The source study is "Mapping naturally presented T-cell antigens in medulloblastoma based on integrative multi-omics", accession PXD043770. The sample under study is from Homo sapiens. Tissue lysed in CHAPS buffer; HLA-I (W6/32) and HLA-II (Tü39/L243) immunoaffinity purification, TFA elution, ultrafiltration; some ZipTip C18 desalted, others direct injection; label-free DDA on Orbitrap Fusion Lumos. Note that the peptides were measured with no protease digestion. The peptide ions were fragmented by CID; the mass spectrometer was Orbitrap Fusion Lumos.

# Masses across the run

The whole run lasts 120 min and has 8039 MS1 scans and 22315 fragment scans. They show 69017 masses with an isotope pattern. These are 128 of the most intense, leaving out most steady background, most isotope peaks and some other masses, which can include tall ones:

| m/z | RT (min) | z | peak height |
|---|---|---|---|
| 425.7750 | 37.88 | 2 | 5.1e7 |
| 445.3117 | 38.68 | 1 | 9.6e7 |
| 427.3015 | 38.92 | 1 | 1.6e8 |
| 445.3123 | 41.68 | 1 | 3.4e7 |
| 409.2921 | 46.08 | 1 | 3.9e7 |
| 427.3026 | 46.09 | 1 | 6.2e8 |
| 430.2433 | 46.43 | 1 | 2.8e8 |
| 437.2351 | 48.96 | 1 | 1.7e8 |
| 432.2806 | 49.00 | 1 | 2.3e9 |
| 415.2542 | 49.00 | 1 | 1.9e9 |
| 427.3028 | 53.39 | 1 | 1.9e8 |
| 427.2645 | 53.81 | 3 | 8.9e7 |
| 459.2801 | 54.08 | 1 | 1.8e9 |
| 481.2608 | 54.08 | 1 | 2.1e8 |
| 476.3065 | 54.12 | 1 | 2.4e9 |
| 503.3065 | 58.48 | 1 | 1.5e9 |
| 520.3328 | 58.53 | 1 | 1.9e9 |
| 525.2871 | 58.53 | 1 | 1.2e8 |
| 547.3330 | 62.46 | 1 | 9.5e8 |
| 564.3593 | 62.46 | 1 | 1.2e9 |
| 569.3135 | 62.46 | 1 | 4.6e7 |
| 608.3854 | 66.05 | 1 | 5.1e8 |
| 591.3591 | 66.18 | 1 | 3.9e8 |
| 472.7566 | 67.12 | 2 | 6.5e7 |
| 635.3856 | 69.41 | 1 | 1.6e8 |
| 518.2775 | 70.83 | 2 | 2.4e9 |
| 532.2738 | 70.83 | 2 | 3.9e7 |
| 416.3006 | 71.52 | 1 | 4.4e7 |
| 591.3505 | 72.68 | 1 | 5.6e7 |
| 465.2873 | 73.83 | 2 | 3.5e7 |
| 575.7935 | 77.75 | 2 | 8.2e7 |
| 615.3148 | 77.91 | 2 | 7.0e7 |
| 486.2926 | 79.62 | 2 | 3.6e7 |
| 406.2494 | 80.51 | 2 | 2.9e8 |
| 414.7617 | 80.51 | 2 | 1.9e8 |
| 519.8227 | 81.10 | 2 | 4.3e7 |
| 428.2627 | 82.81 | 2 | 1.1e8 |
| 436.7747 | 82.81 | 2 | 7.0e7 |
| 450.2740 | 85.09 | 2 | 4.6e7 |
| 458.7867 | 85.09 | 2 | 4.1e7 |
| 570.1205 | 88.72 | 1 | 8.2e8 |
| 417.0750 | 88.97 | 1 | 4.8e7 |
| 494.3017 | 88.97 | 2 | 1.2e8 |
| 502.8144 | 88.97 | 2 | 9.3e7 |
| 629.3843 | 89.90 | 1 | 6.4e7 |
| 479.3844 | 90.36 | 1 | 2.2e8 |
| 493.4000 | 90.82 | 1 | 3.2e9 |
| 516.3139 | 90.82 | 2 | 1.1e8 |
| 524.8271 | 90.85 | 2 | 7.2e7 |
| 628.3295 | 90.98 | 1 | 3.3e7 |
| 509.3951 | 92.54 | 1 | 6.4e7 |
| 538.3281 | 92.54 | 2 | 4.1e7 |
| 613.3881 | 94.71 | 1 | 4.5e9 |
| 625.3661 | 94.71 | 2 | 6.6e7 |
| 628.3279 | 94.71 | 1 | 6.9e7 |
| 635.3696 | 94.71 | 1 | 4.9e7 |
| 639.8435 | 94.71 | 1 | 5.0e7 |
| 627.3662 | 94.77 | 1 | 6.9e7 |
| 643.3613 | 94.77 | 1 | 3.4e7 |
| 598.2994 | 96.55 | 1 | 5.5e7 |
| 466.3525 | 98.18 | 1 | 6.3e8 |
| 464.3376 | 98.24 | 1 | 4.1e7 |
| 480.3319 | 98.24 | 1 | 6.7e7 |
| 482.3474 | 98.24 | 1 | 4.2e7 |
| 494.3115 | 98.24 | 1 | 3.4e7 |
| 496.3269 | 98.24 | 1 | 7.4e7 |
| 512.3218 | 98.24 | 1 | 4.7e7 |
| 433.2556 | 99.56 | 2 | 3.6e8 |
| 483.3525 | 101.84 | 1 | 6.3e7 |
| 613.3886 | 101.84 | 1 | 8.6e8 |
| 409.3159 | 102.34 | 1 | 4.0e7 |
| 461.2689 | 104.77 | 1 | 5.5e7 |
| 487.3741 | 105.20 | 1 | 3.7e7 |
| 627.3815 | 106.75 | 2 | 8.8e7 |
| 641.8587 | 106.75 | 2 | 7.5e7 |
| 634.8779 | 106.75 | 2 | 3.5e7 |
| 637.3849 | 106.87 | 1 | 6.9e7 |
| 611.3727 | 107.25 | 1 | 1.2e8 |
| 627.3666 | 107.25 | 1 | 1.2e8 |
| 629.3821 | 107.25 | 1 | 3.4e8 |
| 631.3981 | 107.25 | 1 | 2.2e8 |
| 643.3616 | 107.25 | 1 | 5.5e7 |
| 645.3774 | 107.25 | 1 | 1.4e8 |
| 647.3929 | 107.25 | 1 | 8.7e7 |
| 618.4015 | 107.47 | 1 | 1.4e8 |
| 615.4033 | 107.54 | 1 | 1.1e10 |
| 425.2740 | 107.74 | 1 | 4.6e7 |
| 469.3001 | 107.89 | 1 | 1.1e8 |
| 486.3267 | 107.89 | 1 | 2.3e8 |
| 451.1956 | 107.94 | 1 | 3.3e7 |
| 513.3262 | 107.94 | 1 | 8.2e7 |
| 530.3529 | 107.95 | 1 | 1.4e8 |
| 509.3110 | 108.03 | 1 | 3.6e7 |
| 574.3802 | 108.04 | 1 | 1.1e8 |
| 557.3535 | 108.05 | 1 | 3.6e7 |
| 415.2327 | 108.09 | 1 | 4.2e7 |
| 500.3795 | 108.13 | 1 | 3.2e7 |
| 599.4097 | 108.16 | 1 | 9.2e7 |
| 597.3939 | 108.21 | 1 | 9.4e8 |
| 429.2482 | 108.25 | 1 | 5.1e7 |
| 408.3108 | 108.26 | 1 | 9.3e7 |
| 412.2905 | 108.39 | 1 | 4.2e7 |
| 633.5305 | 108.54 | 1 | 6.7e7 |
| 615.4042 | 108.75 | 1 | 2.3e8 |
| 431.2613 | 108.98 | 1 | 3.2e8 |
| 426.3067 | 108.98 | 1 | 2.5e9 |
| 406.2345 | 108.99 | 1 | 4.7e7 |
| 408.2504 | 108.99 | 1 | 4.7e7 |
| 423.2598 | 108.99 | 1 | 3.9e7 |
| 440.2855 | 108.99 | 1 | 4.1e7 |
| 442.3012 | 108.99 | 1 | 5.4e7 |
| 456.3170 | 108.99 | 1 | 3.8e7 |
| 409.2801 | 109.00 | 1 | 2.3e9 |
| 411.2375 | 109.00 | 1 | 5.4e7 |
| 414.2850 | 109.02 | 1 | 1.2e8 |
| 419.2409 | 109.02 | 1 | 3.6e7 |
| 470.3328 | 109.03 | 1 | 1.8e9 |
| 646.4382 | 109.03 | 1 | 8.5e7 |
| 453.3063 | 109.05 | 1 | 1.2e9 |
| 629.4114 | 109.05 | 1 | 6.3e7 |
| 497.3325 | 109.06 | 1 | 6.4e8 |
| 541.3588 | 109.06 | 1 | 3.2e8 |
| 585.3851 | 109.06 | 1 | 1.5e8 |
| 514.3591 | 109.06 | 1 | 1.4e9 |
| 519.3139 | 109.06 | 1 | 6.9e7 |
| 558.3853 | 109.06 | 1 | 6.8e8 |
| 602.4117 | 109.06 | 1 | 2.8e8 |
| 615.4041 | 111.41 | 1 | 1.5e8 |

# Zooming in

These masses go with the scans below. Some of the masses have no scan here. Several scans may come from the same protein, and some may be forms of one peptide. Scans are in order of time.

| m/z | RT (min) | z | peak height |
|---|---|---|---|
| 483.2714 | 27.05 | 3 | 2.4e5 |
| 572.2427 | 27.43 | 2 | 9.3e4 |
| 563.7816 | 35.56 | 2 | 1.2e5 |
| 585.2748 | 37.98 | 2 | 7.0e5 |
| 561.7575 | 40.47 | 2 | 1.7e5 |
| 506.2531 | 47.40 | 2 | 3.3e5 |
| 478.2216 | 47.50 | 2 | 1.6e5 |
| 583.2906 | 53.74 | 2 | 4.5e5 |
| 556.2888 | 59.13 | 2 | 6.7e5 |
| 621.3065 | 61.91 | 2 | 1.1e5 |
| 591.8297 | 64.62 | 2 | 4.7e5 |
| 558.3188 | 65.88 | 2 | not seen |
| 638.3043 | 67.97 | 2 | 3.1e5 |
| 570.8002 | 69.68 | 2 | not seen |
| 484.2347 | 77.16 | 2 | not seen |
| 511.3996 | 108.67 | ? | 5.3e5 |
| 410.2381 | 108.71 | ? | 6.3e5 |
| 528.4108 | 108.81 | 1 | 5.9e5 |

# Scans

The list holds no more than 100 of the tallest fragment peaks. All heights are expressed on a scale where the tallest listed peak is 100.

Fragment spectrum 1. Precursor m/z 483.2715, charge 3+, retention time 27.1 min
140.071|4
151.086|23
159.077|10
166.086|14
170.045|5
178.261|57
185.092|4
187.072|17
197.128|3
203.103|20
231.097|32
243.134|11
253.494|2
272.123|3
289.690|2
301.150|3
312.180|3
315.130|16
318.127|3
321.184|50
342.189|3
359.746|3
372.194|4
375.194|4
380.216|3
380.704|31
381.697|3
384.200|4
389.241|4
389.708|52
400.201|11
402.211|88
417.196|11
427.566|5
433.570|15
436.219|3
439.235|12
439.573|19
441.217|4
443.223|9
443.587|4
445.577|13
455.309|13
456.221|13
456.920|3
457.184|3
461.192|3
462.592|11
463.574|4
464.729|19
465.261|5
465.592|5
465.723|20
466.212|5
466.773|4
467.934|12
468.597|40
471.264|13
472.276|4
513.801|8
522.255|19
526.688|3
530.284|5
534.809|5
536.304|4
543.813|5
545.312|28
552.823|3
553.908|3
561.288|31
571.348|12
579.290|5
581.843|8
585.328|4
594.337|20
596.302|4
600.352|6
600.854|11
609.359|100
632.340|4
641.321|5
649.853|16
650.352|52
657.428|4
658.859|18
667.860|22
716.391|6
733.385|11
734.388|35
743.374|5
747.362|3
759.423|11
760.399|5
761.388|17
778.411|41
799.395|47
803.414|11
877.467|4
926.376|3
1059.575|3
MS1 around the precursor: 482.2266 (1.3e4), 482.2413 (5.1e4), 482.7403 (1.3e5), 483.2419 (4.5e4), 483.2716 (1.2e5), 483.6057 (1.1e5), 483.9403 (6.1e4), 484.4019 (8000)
Top hit: TEKLVTSKGDKEL [0.95]
Fragment assignments:
m/z 203.10: a2
m/z 231.10: b2
m/z 243.13: y2-H2O
m/z 301.15: KGD internal
m/z 380.22: b7²⁺
m/z 389.24: y3
m/z 439.24: y8²⁺
m/z 472.28: b4
m/z 530.28: b10²⁺
m/z 536.30: y10-H2O²⁺
m/z 545.31: y10²⁺
m/z 561.29: y5
m/z 571.35: b5
m/z 585.33: b11-H2O²⁺
m/z 594.34: b11²⁺
m/z 600.35: y11-H2O²⁺
m/z 600.85: y11-NH3²⁺
m/z 609.36: y11²⁺
m/z 649.85: b12-H2O²⁺
m/z 650.35: b12-NH3²⁺
m/z 658.86: b12²⁺
m/z 759.42: b7
m/z 877.47: y8
m/z 1059.58: b10
Another precursor seems to contribute: GEQKPTGTF (2+), giving y1 166.09, b2 187.07, b3 315.13, b4 443.22, y5 522.26, b6 641.32, y7 778.41, b8 799.40

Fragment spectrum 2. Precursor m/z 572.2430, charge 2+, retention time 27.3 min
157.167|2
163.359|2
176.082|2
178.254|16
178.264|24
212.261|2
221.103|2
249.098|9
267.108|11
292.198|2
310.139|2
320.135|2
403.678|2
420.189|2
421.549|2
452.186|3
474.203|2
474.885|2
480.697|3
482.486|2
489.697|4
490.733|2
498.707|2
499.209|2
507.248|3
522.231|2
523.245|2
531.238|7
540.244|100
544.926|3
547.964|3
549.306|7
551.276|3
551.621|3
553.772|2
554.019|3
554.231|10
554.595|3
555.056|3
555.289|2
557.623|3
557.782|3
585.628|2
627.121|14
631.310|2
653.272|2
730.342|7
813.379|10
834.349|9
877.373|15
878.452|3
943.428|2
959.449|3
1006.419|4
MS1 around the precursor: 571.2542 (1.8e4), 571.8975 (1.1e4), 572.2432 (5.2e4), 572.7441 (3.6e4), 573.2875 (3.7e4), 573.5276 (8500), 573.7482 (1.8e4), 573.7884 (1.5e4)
Top hit: HEM(+15.99)KEYSGF [0.99]
Fragment assignments:
m/z 249.10: b2-H2O
m/z 267.11: b2
m/z 310.14: y3
m/z 452.19: b7-H2O²⁺
m/z 480.70: b8-H2O²⁺
m/z 489.70: b8²⁺
m/z 540.24: p-CH4SO²⁺
m/z 653.27: b5-H2O
m/z 730.34: y6
m/z 813.38: y7-CH4SO
m/z 834.35: b6
m/z 877.37: y7
m/z 1006.42: y8

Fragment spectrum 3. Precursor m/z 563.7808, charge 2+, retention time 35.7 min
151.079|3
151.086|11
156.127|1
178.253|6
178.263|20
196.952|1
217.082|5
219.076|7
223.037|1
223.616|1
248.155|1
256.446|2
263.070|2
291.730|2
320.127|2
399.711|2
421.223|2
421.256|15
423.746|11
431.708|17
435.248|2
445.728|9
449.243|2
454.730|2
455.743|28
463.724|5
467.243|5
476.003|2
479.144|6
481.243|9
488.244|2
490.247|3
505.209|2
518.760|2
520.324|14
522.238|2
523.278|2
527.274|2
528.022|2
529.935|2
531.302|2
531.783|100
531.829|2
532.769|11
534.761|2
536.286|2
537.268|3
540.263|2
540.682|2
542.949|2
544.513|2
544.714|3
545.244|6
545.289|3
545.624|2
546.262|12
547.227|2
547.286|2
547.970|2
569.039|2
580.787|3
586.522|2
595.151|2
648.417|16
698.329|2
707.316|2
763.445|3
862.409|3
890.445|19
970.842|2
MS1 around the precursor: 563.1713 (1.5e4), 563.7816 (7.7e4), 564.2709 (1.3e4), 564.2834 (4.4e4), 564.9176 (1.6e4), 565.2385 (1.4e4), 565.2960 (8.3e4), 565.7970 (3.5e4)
Top hit: SEM(+15.99)DKVRVF [0.99]
Fragment assignments:
m/z 217.08: b2
m/z 421.26: y3
m/z 423.75: y7-CH4SO²⁺
m/z 431.71: b7²⁺
m/z 455.74: y7²⁺
m/z 479.14: b4
m/z 481.24: b8²⁺
m/z 520.32: y4
m/z 531.78: p-CH4SO²⁺
m/z 648.42: y5
m/z 763.45: y6
m/z 862.41: b7

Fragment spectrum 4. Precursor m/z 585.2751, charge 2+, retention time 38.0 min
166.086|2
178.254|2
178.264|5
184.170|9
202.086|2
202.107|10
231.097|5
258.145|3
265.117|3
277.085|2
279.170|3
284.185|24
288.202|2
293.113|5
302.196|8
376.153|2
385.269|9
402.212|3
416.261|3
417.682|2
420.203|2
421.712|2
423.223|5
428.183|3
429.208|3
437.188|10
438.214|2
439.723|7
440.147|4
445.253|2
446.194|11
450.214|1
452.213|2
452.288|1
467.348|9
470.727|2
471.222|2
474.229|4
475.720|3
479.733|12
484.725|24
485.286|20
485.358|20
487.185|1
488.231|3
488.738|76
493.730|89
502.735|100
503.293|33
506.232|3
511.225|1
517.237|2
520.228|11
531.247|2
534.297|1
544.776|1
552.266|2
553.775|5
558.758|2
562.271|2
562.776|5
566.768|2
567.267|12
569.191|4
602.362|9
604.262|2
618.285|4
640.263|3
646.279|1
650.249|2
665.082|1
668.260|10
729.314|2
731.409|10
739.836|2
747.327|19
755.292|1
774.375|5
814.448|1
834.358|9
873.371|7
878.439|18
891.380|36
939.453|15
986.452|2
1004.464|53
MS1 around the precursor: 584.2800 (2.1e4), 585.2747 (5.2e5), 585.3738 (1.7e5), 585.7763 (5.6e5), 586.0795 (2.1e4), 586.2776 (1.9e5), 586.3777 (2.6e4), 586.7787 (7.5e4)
Top hit: TESRGSESGIF [0.99]
Fragment assignments:
m/z 166.09: y1
m/z 231.10: b2
m/z 258.15: SGI internal
m/z 279.17: y2
m/z 417.68: b8²⁺
m/z 423.22: y4
m/z 437.19: b9-H2O²⁺
m/z 446.19: b9²⁺
m/z 474.23: b4
m/z 493.73: b10-H2O²⁺
m/z 502.74: b10²⁺
m/z 531.25: b5
m/z 552.27: y5
m/z 618.29: b6
m/z 729.31: b7-H2O
m/z 747.33: b7
m/z 834.36: b8
m/z 873.37: b9-H2O
m/z 891.38: b9
m/z 939.45: y9
m/z 986.45: b10-H2O
m/z 1004.46: b10
Another precursor seems to contribute: YEM(+15.99)EVSQRL (2+), giving y2 288.20, b2 293.11, y3 416.26, b3 440.15, y4 503.29, b4 569.19, y5 602.36, b5 668.26, y6 731.41, b6 755.29, y7 878.44

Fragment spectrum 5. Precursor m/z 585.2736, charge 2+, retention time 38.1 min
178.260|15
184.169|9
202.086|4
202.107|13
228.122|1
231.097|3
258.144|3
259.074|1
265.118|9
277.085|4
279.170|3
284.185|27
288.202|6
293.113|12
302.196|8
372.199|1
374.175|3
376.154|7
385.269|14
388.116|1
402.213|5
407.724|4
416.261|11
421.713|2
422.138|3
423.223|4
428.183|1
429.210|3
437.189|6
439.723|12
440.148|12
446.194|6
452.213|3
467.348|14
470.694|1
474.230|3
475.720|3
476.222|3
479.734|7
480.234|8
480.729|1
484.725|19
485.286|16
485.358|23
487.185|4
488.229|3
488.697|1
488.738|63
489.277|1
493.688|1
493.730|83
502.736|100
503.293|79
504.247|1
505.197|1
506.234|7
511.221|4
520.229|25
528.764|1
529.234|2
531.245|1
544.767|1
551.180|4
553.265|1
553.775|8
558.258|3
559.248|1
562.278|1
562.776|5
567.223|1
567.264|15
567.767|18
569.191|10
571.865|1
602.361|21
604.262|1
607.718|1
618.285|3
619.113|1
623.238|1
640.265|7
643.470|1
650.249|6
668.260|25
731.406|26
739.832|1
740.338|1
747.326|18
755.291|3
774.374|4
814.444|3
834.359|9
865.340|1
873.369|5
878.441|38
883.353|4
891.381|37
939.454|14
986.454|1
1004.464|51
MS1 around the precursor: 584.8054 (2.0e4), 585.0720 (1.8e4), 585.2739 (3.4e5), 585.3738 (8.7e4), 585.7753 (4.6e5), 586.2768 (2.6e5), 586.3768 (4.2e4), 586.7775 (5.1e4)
Same precursor as scan 4 and at about the same time. Recurring here: scan 4's b8, b9, b9²⁺, b10, b10²⁺, y2, y4 and y9.
Top hit: TESRGSESGIF [0.99]
Fragment assignments:
m/z 231.10: b2
m/z 258.14: SGI internal
m/z 279.17: y2
m/z 423.22: y4
m/z 437.19: b9-H2O²⁺
m/z 446.19: b9²⁺
m/z 474.23: b4
m/z 493.73: b10-H2O²⁺
m/z 502.74: b10²⁺
m/z 618.29: b6
m/z 747.33: b7
m/z 834.36: b8
m/z 873.37: b9-H2O
m/z 891.38: b9
m/z 939.45: y9
m/z 986.45: b10-H2O
m/z 1004.46: b10
Another precursor seems to contribute: YEM(+15.99)EVSQRL (2+), giving y2 288.20, b2 293.11, y3 416.26, b3 440.15, y4 503.29, b4 569.19, y5 602.36, b5 668.26, y6 731.41, b6 755.29, y7 878.44, b7 883.35

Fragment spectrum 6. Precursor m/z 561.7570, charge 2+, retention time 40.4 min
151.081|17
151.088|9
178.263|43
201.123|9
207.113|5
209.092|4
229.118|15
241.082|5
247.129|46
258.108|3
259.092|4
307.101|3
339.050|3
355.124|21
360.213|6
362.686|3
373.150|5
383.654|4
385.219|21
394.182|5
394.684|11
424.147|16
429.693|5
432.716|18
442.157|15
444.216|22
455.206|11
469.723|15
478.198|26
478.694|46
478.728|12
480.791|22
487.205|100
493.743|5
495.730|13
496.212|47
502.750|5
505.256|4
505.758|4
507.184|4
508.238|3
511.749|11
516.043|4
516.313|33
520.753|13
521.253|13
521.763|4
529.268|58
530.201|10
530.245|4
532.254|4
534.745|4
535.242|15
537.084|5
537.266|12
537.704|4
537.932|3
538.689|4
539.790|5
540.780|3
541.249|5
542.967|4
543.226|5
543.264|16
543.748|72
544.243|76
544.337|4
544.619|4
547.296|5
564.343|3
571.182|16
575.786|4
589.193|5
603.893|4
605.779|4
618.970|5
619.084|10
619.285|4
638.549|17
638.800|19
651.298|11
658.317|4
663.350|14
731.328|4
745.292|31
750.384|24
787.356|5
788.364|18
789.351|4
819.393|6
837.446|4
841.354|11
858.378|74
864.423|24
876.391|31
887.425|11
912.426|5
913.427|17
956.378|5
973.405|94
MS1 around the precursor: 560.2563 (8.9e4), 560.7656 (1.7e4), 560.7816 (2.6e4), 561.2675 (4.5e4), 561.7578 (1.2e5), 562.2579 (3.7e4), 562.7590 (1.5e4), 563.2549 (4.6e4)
Top hit: EENSM(+15.99)RLDL [0.99]
Fragment assignments:
m/z 229.12: y2-H2O
m/z 241.08: b2-H2O
m/z 247.13: y2
m/z 259.09: b2
m/z 355.12: b3-H2O
m/z 360.21: y3
m/z 373.15: b6-H2O²⁺
m/z 385.22: RLD internal
m/z 429.69: b7-H2O²⁺
m/z 432.72: y7²⁺
m/z 442.16: b4-H2O
m/z 487.21: b8-H2O²⁺
m/z 496.21: b8²⁺
m/z 516.31: y4
m/z 532.25: M(+15.99)RLD internal
m/z 589.19: b5-H2O
m/z 663.35: y5
m/z 745.29: b6-H2O
m/z 750.38: y6
m/z 858.38: b7-H2O
m/z 864.42: y7
m/z 876.39: b7
m/z 973.41: b8-H2O

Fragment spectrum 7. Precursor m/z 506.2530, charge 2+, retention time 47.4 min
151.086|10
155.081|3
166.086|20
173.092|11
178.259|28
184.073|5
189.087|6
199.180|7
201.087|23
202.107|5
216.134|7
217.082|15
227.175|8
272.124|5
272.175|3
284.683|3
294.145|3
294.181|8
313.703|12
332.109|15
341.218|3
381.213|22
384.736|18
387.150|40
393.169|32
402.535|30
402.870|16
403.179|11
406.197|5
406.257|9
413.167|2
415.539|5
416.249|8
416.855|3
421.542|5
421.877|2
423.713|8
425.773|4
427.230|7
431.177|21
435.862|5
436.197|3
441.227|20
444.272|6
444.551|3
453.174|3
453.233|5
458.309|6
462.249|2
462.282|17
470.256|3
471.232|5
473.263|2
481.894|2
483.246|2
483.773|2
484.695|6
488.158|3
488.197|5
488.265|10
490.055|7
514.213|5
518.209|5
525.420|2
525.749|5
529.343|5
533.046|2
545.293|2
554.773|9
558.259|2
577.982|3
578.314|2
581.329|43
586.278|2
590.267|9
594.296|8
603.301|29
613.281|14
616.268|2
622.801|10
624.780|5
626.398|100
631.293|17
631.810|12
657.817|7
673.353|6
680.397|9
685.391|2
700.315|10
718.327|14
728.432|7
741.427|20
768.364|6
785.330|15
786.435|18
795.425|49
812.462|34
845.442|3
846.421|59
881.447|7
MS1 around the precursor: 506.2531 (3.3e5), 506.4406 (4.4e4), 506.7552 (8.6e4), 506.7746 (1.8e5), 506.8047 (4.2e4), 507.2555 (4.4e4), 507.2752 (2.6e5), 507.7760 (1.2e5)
Top hit: SEDVSISKF [0.99]
Fragment assignments:
m/z 166.09: y1
m/z 189.09: a2
m/z 217.08: b2
m/z 294.18: y2
m/z 332.11: b3
m/z 381.21: y3
m/z 403.18: a4
m/z 413.17: b4-H2O
m/z 416.25: SISK internal
m/z 423.71: b8²⁺
m/z 431.18: b4
m/z 518.21: b5
m/z 581.33: y5
m/z 603.30: a6
m/z 613.28: b6-H2O
m/z 631.29: b6
m/z 680.40: y6
m/z 700.32: b7-H2O
m/z 718.33: b7
m/z 795.43: y7
m/z 846.42: b8

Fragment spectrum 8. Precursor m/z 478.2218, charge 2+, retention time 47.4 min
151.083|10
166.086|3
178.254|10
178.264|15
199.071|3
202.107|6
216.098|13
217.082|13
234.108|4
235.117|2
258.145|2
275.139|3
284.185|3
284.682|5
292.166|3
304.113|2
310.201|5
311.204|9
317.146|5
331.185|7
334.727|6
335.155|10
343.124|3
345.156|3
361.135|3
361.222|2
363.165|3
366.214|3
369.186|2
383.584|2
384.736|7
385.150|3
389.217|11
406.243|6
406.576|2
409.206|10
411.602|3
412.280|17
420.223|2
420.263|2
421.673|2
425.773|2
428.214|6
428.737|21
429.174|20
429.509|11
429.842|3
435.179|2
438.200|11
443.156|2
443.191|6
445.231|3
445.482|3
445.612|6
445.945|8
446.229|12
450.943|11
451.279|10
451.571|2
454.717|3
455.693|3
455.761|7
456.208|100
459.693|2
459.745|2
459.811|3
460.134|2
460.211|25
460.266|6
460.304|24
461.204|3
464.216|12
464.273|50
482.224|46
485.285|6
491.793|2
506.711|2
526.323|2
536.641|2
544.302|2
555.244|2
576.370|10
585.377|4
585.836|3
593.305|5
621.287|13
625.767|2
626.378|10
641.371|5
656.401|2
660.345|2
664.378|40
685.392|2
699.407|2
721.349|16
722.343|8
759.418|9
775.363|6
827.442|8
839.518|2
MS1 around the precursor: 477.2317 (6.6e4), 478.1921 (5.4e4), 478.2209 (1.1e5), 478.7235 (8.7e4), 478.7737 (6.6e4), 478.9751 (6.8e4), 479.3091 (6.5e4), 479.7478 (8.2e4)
Top hit: SESGIFTNT [0.99]
Fragment assignments:
m/z 199.07: b2-H2O
m/z 216.10: y2-H2O
m/z 217.08: b2
m/z 234.11: y2
m/z 258.15: SGI internal
m/z 304.11: b3
m/z 317.15: y3-H2O
m/z 335.16: y3
m/z 343.12: b4-H2O
m/z 345.16: FTN-H2O internal
m/z 361.14: b4
m/z 363.17: FTN internal
m/z 456.21: b5-H2O
m/z 464.22: y4-H2O
m/z 482.22: y4
m/z 621.29: b6
m/z 721.35: y7-H2O

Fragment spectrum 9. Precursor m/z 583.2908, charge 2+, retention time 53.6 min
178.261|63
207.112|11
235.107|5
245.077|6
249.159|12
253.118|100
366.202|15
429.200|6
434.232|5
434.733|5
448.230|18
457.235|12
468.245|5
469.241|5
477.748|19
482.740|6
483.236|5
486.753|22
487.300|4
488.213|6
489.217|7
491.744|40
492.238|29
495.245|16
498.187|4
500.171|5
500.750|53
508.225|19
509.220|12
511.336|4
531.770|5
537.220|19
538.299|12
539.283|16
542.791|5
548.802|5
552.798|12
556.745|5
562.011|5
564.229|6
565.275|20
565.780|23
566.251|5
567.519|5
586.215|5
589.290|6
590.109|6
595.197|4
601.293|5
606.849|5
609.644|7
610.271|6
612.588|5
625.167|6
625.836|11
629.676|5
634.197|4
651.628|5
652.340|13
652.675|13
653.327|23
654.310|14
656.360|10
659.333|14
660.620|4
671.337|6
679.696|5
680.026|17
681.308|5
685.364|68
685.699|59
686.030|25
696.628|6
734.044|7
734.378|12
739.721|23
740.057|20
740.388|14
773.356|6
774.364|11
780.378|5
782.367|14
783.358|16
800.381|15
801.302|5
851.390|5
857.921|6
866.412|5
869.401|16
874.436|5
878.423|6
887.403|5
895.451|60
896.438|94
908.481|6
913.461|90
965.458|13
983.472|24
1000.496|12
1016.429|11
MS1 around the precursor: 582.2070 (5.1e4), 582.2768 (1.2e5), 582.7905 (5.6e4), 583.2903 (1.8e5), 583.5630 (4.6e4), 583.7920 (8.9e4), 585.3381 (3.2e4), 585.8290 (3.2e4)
Top hit: QEKVADEISF [0.99]
Fragment assignments:
m/z 235.11: y2-H2O
m/z 245.08: DE internal
m/z 253.12: y2
m/z 366.20: y3
m/z 429.20: ADEI internal
m/z 448.23: b8-H2O²⁺
m/z 457.24: b8²⁺
m/z 468.25: b4-NH3
m/z 491.74: b9-H2O²⁺
m/z 492.24: b9-NH3²⁺
m/z 495.25: y4
m/z 500.75: b9²⁺
m/z 538.30: b5-H2O
m/z 539.28: b5-NH3
m/z 610.27: y5
m/z 653.33: b6-H2O
m/z 654.31: b6-NH3
m/z 671.34: b6
m/z 681.31: y6
m/z 780.38: y7
m/z 782.37: b7-H2O
m/z 783.36: b7-NH3
m/z 800.38: b7
m/z 895.45: b8-H2O
m/z 896.44: b8-NH3
m/z 908.48: y8
m/z 913.46: b8
m/z 983.47: b9-NH3
m/z 1000.50: b9

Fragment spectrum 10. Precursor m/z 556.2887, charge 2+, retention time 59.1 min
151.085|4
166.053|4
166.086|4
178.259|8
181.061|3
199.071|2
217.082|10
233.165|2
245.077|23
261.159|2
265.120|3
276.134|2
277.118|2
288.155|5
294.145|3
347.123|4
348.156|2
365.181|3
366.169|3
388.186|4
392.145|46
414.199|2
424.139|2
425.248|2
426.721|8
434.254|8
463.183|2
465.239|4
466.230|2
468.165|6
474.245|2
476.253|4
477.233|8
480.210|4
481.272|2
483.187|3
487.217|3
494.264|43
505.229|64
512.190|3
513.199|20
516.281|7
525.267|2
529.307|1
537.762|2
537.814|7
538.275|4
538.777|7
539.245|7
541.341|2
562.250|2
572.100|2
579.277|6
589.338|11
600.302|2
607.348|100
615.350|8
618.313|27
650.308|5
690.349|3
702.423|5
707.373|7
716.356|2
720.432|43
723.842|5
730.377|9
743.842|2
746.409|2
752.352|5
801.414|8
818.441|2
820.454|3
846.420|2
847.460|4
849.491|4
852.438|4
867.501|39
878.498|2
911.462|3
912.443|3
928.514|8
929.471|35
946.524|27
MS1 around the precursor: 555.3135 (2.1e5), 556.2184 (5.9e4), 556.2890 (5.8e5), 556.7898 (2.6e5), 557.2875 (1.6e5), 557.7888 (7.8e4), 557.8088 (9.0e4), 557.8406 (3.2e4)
Top hit: DEFIIKTVM(+15.99) [0.99]
Fragment assignments:
m/z 166.05: y1
m/z 217.08: a2
m/z 233.17: FI-CO internal
m/z 245.08: b2
m/z 261.16: FI internal
m/z 265.12: y2
m/z 277.12: EF internal
m/z 348.16: y3-H2O
m/z 366.17: y3
m/z 392.15: b3
m/z 425.25: y7-H2O²⁺
m/z 434.25: y7²⁺
m/z 476.25: y4-H2O
m/z 477.23: y4-NH3
m/z 487.22: b4-H2O
m/z 494.26: y4
m/z 505.23: b4
m/z 589.34: y5-H2O
m/z 600.30: b5-H2O
m/z 607.35: y5
m/z 618.31: b5
m/z 702.42: y6-H2O
m/z 720.43: y6
m/z 746.41: b6
m/z 847.46: b7
m/z 849.49: y7-H2O
m/z 867.50: y7
m/z 928.51: b8-H2O
m/z 946.52: b8

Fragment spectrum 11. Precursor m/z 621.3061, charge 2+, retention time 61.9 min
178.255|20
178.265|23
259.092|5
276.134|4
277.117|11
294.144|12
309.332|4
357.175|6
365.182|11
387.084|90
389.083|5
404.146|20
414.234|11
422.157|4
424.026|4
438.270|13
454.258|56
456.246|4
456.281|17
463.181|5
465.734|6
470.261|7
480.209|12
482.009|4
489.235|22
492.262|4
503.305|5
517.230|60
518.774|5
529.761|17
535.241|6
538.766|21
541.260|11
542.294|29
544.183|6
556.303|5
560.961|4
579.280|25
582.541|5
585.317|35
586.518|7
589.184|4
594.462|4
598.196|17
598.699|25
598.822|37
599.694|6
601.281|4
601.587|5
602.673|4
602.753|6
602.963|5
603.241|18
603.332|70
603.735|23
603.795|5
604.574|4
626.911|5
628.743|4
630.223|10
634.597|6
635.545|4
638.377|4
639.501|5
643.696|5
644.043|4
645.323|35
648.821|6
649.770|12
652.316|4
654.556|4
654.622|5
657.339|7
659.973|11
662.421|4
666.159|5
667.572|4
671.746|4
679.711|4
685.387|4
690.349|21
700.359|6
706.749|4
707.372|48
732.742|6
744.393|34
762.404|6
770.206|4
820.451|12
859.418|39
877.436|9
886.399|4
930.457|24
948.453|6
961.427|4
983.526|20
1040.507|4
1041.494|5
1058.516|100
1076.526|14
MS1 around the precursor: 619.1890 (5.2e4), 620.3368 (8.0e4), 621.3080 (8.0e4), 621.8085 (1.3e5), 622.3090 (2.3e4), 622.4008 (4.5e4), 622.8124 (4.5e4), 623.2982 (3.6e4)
Top hit: EEYLKVDAQF [0.99]
Fragment assignments:
m/z 259.09: b2
m/z 276.13: y2-H2O
m/z 277.12: y2-NH3
m/z 294.14: y2
m/z 365.18: y3
m/z 404.15: b3-H2O
m/z 414.23: KVDA internal
m/z 422.16: b3
m/z 456.28: LKVD internal
m/z 463.18: y4-NH3
m/z 465.73: b8-H2O²⁺
m/z 480.21: y4
m/z 492.26: y8²⁺
m/z 517.23: b4-H2O
m/z 529.76: b9-H2O²⁺
m/z 535.24: b4
m/z 538.77: b9²⁺
m/z 579.28: y5
m/z 645.32: b5-H2O
m/z 690.35: y6-NH3
m/z 707.37: y6
m/z 744.39: b6-H2O
m/z 762.40: b6
m/z 820.45: y7
m/z 859.42: b7-H2O
m/z 877.44: b7
m/z 930.46: b8-H2O
m/z 983.53: y8
m/z 1058.52: b9-H2O
m/z 1076.53: b9

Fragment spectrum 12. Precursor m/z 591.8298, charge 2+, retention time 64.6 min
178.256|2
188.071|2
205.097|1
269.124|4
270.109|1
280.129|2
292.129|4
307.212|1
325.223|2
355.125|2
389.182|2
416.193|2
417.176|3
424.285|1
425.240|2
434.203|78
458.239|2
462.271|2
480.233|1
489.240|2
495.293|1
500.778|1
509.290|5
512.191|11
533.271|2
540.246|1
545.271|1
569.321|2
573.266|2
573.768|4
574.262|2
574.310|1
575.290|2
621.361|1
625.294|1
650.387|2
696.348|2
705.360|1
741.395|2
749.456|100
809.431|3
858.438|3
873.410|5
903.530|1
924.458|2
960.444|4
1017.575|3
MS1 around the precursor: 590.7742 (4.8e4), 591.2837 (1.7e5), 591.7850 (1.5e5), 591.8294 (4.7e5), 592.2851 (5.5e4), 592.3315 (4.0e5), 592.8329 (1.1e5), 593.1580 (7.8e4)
Top hit: KPVPDLVPGNF [0.99]
Fragment assignments:
m/z 269.12: PGN internal
m/z 280.13: y2
m/z 307.21: b3-H2O
m/z 325.22: b3
m/z 416.19: y4-H2O
m/z 417.18: y4-NH3
m/z 425.24: VPDL internal
m/z 434.20: y4
m/z 500.78: b10-NH3²⁺
m/z 509.29: b10²⁺
m/z 533.27: y5
m/z 621.36: PVPDLV internal
m/z 650.39: b6
m/z 749.46: b7
m/z 858.44: y8
m/z 903.53: b9
m/z 1017.58: b10

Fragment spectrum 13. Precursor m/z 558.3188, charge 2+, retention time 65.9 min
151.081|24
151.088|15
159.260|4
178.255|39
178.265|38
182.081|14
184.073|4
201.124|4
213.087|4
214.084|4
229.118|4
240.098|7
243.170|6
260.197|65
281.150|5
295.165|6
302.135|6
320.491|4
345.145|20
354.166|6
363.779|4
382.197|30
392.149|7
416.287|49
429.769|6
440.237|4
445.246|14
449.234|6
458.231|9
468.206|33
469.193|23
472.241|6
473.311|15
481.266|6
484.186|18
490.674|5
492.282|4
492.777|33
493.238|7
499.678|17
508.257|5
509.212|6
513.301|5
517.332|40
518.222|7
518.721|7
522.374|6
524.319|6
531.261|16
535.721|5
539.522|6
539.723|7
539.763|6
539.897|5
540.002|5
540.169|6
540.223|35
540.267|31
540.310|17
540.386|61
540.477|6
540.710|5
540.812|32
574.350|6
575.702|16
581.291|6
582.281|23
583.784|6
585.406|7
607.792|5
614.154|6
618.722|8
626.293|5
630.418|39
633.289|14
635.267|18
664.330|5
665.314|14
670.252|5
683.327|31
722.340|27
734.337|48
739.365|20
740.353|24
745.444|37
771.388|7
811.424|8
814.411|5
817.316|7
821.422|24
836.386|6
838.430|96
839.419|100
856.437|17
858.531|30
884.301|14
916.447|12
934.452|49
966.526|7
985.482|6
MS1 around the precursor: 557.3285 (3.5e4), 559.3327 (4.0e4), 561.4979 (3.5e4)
Top hit: QEIDLTGVKL [0.99]
Fragment assignments:
m/z 201.12: ID-CO internal
m/z 229.12: ID internal
m/z 240.10: b2-H2O
m/z 243.17: y2-NH3
m/z 260.20: y2
m/z 354.17: b3-NH3
m/z 416.29: y4
m/z 429.77: y8²⁺
m/z 468.21: b4-H2O
m/z 469.19: b4-NH3
m/z 492.78: b9²⁺
m/z 517.33: y5
m/z 581.29: b5-H2O
m/z 582.28: b5-NH3
m/z 630.42: y6
m/z 683.33: b6-NH3
m/z 739.37: b7-H2O
m/z 740.35: b7-NH3
m/z 745.44: y7
m/z 838.43: b8-H2O
m/z 839.42: b8-NH3
m/z 856.44: b8
m/z 858.53: y8
m/z 966.53: b9-H2O
Another precursor seems to contribute: DEVYQVTVY (2+), giving y1 182.08, y2 281.15, y3 382.20, y4 481.27, b5 635.27, b6 734.34, b8 934.45

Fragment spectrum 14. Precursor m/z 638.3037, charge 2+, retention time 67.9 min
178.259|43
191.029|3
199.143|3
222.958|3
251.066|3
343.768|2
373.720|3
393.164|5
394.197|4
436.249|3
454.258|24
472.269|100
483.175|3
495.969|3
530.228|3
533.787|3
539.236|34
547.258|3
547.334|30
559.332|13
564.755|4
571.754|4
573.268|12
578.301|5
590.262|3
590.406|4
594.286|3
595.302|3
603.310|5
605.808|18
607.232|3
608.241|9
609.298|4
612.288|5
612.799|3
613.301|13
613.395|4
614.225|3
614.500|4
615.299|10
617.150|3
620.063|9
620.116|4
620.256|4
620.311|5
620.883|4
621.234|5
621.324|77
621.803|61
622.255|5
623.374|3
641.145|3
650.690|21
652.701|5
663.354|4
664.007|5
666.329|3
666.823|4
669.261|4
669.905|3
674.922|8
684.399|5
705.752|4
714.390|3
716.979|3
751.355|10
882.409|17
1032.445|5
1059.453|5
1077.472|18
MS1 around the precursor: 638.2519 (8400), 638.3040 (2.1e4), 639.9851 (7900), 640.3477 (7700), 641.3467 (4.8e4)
Top hit: no peptide assigned

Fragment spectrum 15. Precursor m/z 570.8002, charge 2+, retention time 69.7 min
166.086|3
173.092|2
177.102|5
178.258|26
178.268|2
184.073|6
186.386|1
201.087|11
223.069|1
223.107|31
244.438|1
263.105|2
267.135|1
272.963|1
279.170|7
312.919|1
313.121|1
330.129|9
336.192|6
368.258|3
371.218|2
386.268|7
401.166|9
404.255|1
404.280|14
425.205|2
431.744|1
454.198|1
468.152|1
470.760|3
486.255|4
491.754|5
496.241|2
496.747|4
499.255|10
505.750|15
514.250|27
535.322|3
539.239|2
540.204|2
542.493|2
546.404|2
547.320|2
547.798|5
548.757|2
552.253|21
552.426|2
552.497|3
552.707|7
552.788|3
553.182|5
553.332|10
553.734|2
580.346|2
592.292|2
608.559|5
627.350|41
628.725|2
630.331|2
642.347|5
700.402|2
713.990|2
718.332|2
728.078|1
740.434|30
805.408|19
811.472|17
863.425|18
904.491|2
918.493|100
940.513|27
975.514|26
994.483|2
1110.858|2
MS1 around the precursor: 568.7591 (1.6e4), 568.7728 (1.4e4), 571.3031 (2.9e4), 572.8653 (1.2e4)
Top hit: AEEALKYIGF [0.99]
Fragment assignments:
m/z 166.09: y1
m/z 173.09: a2
m/z 201.09: b2
m/z 223.11: y2
m/z 330.13: b3
m/z 336.19: y3
m/z 401.17: b4
m/z 470.76: y8²⁺
m/z 486.26: a5
m/z 496.24: b5-H2O
m/z 499.26: y4
m/z 514.25: b5
m/z 627.35: y5
m/z 642.35: b6
m/z 740.43: y6
m/z 805.41: b7
m/z 811.47: y7
m/z 918.49: b8
m/z 940.51: y8
m/z 975.51: b9

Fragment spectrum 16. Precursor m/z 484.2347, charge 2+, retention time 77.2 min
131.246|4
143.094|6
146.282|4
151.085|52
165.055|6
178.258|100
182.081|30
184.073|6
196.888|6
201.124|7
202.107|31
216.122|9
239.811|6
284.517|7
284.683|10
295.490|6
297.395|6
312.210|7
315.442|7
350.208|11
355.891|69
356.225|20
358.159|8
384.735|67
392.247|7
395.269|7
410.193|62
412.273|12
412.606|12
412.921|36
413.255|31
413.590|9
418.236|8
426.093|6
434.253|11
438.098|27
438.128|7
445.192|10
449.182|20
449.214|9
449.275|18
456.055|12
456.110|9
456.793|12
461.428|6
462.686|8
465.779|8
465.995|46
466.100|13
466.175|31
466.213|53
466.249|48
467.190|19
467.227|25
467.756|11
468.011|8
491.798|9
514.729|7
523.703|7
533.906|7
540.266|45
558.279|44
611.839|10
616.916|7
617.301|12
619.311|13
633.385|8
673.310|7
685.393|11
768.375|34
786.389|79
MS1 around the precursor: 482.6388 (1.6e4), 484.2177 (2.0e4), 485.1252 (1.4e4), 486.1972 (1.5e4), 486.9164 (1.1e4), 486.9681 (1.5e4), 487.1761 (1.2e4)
Top hit: DEISIDLY [0.90]
Fragment assignments:
m/z 182.08: y1
m/z 358.16: b3
m/z 410.19: y3
m/z 445.19: b4
m/z 540.27: b5-H2O
m/z 558.28: b5
m/z 673.31: b6
m/z 768.38: b7-H2O
m/z 786.39: b7

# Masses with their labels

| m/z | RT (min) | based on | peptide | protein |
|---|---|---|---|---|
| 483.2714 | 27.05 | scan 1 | TEKLVTSKGDKEL | FGA |
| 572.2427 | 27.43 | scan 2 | HEM(+15.99)KEYSGF | BCLAF1 |
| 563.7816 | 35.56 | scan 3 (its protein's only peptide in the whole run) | SEM(+15.99)DKVRVF | PADI4 (rests on one peptide) |
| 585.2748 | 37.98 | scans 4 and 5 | TESRGSESGIF | FGA |
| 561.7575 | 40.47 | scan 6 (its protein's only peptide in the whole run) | EENSM(+15.99)RLDL | SHOC2 (rests on one peptide) |
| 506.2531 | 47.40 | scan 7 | SEDVSISKF | EFTUD2 |
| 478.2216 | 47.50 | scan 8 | SESGIFTNT | FGA |
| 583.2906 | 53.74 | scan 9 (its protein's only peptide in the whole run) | QEKVADEISF | PHAX (rests on one peptide) |
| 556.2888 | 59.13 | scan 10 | DEFIIKTVM(+15.99) | PIP5K1C |
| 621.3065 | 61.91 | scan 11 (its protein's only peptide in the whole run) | EEYLKVDAQF | YARS1 (rests on one peptide) |
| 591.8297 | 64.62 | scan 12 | KPVPDLVPGNF | FGA |
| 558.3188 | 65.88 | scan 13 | QEIDLTGVKL | ISOC1 |
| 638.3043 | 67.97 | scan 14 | unknown | - |
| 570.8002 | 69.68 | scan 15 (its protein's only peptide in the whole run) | AEEALKYIGF | IFT57 (rests on one peptide) |
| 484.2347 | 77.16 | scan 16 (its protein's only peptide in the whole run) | DEISIDLY | MED22 (rests on one peptide) |
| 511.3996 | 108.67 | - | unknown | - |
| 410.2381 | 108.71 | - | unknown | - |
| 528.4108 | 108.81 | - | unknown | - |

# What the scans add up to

- Scans 1, 4, 5, 8 and 12: 4 peptides of Fibrinogen alpha chain (FGA, P02671). These scans cover residues 227-237, 430-442 and 544-557 of its 866 residues.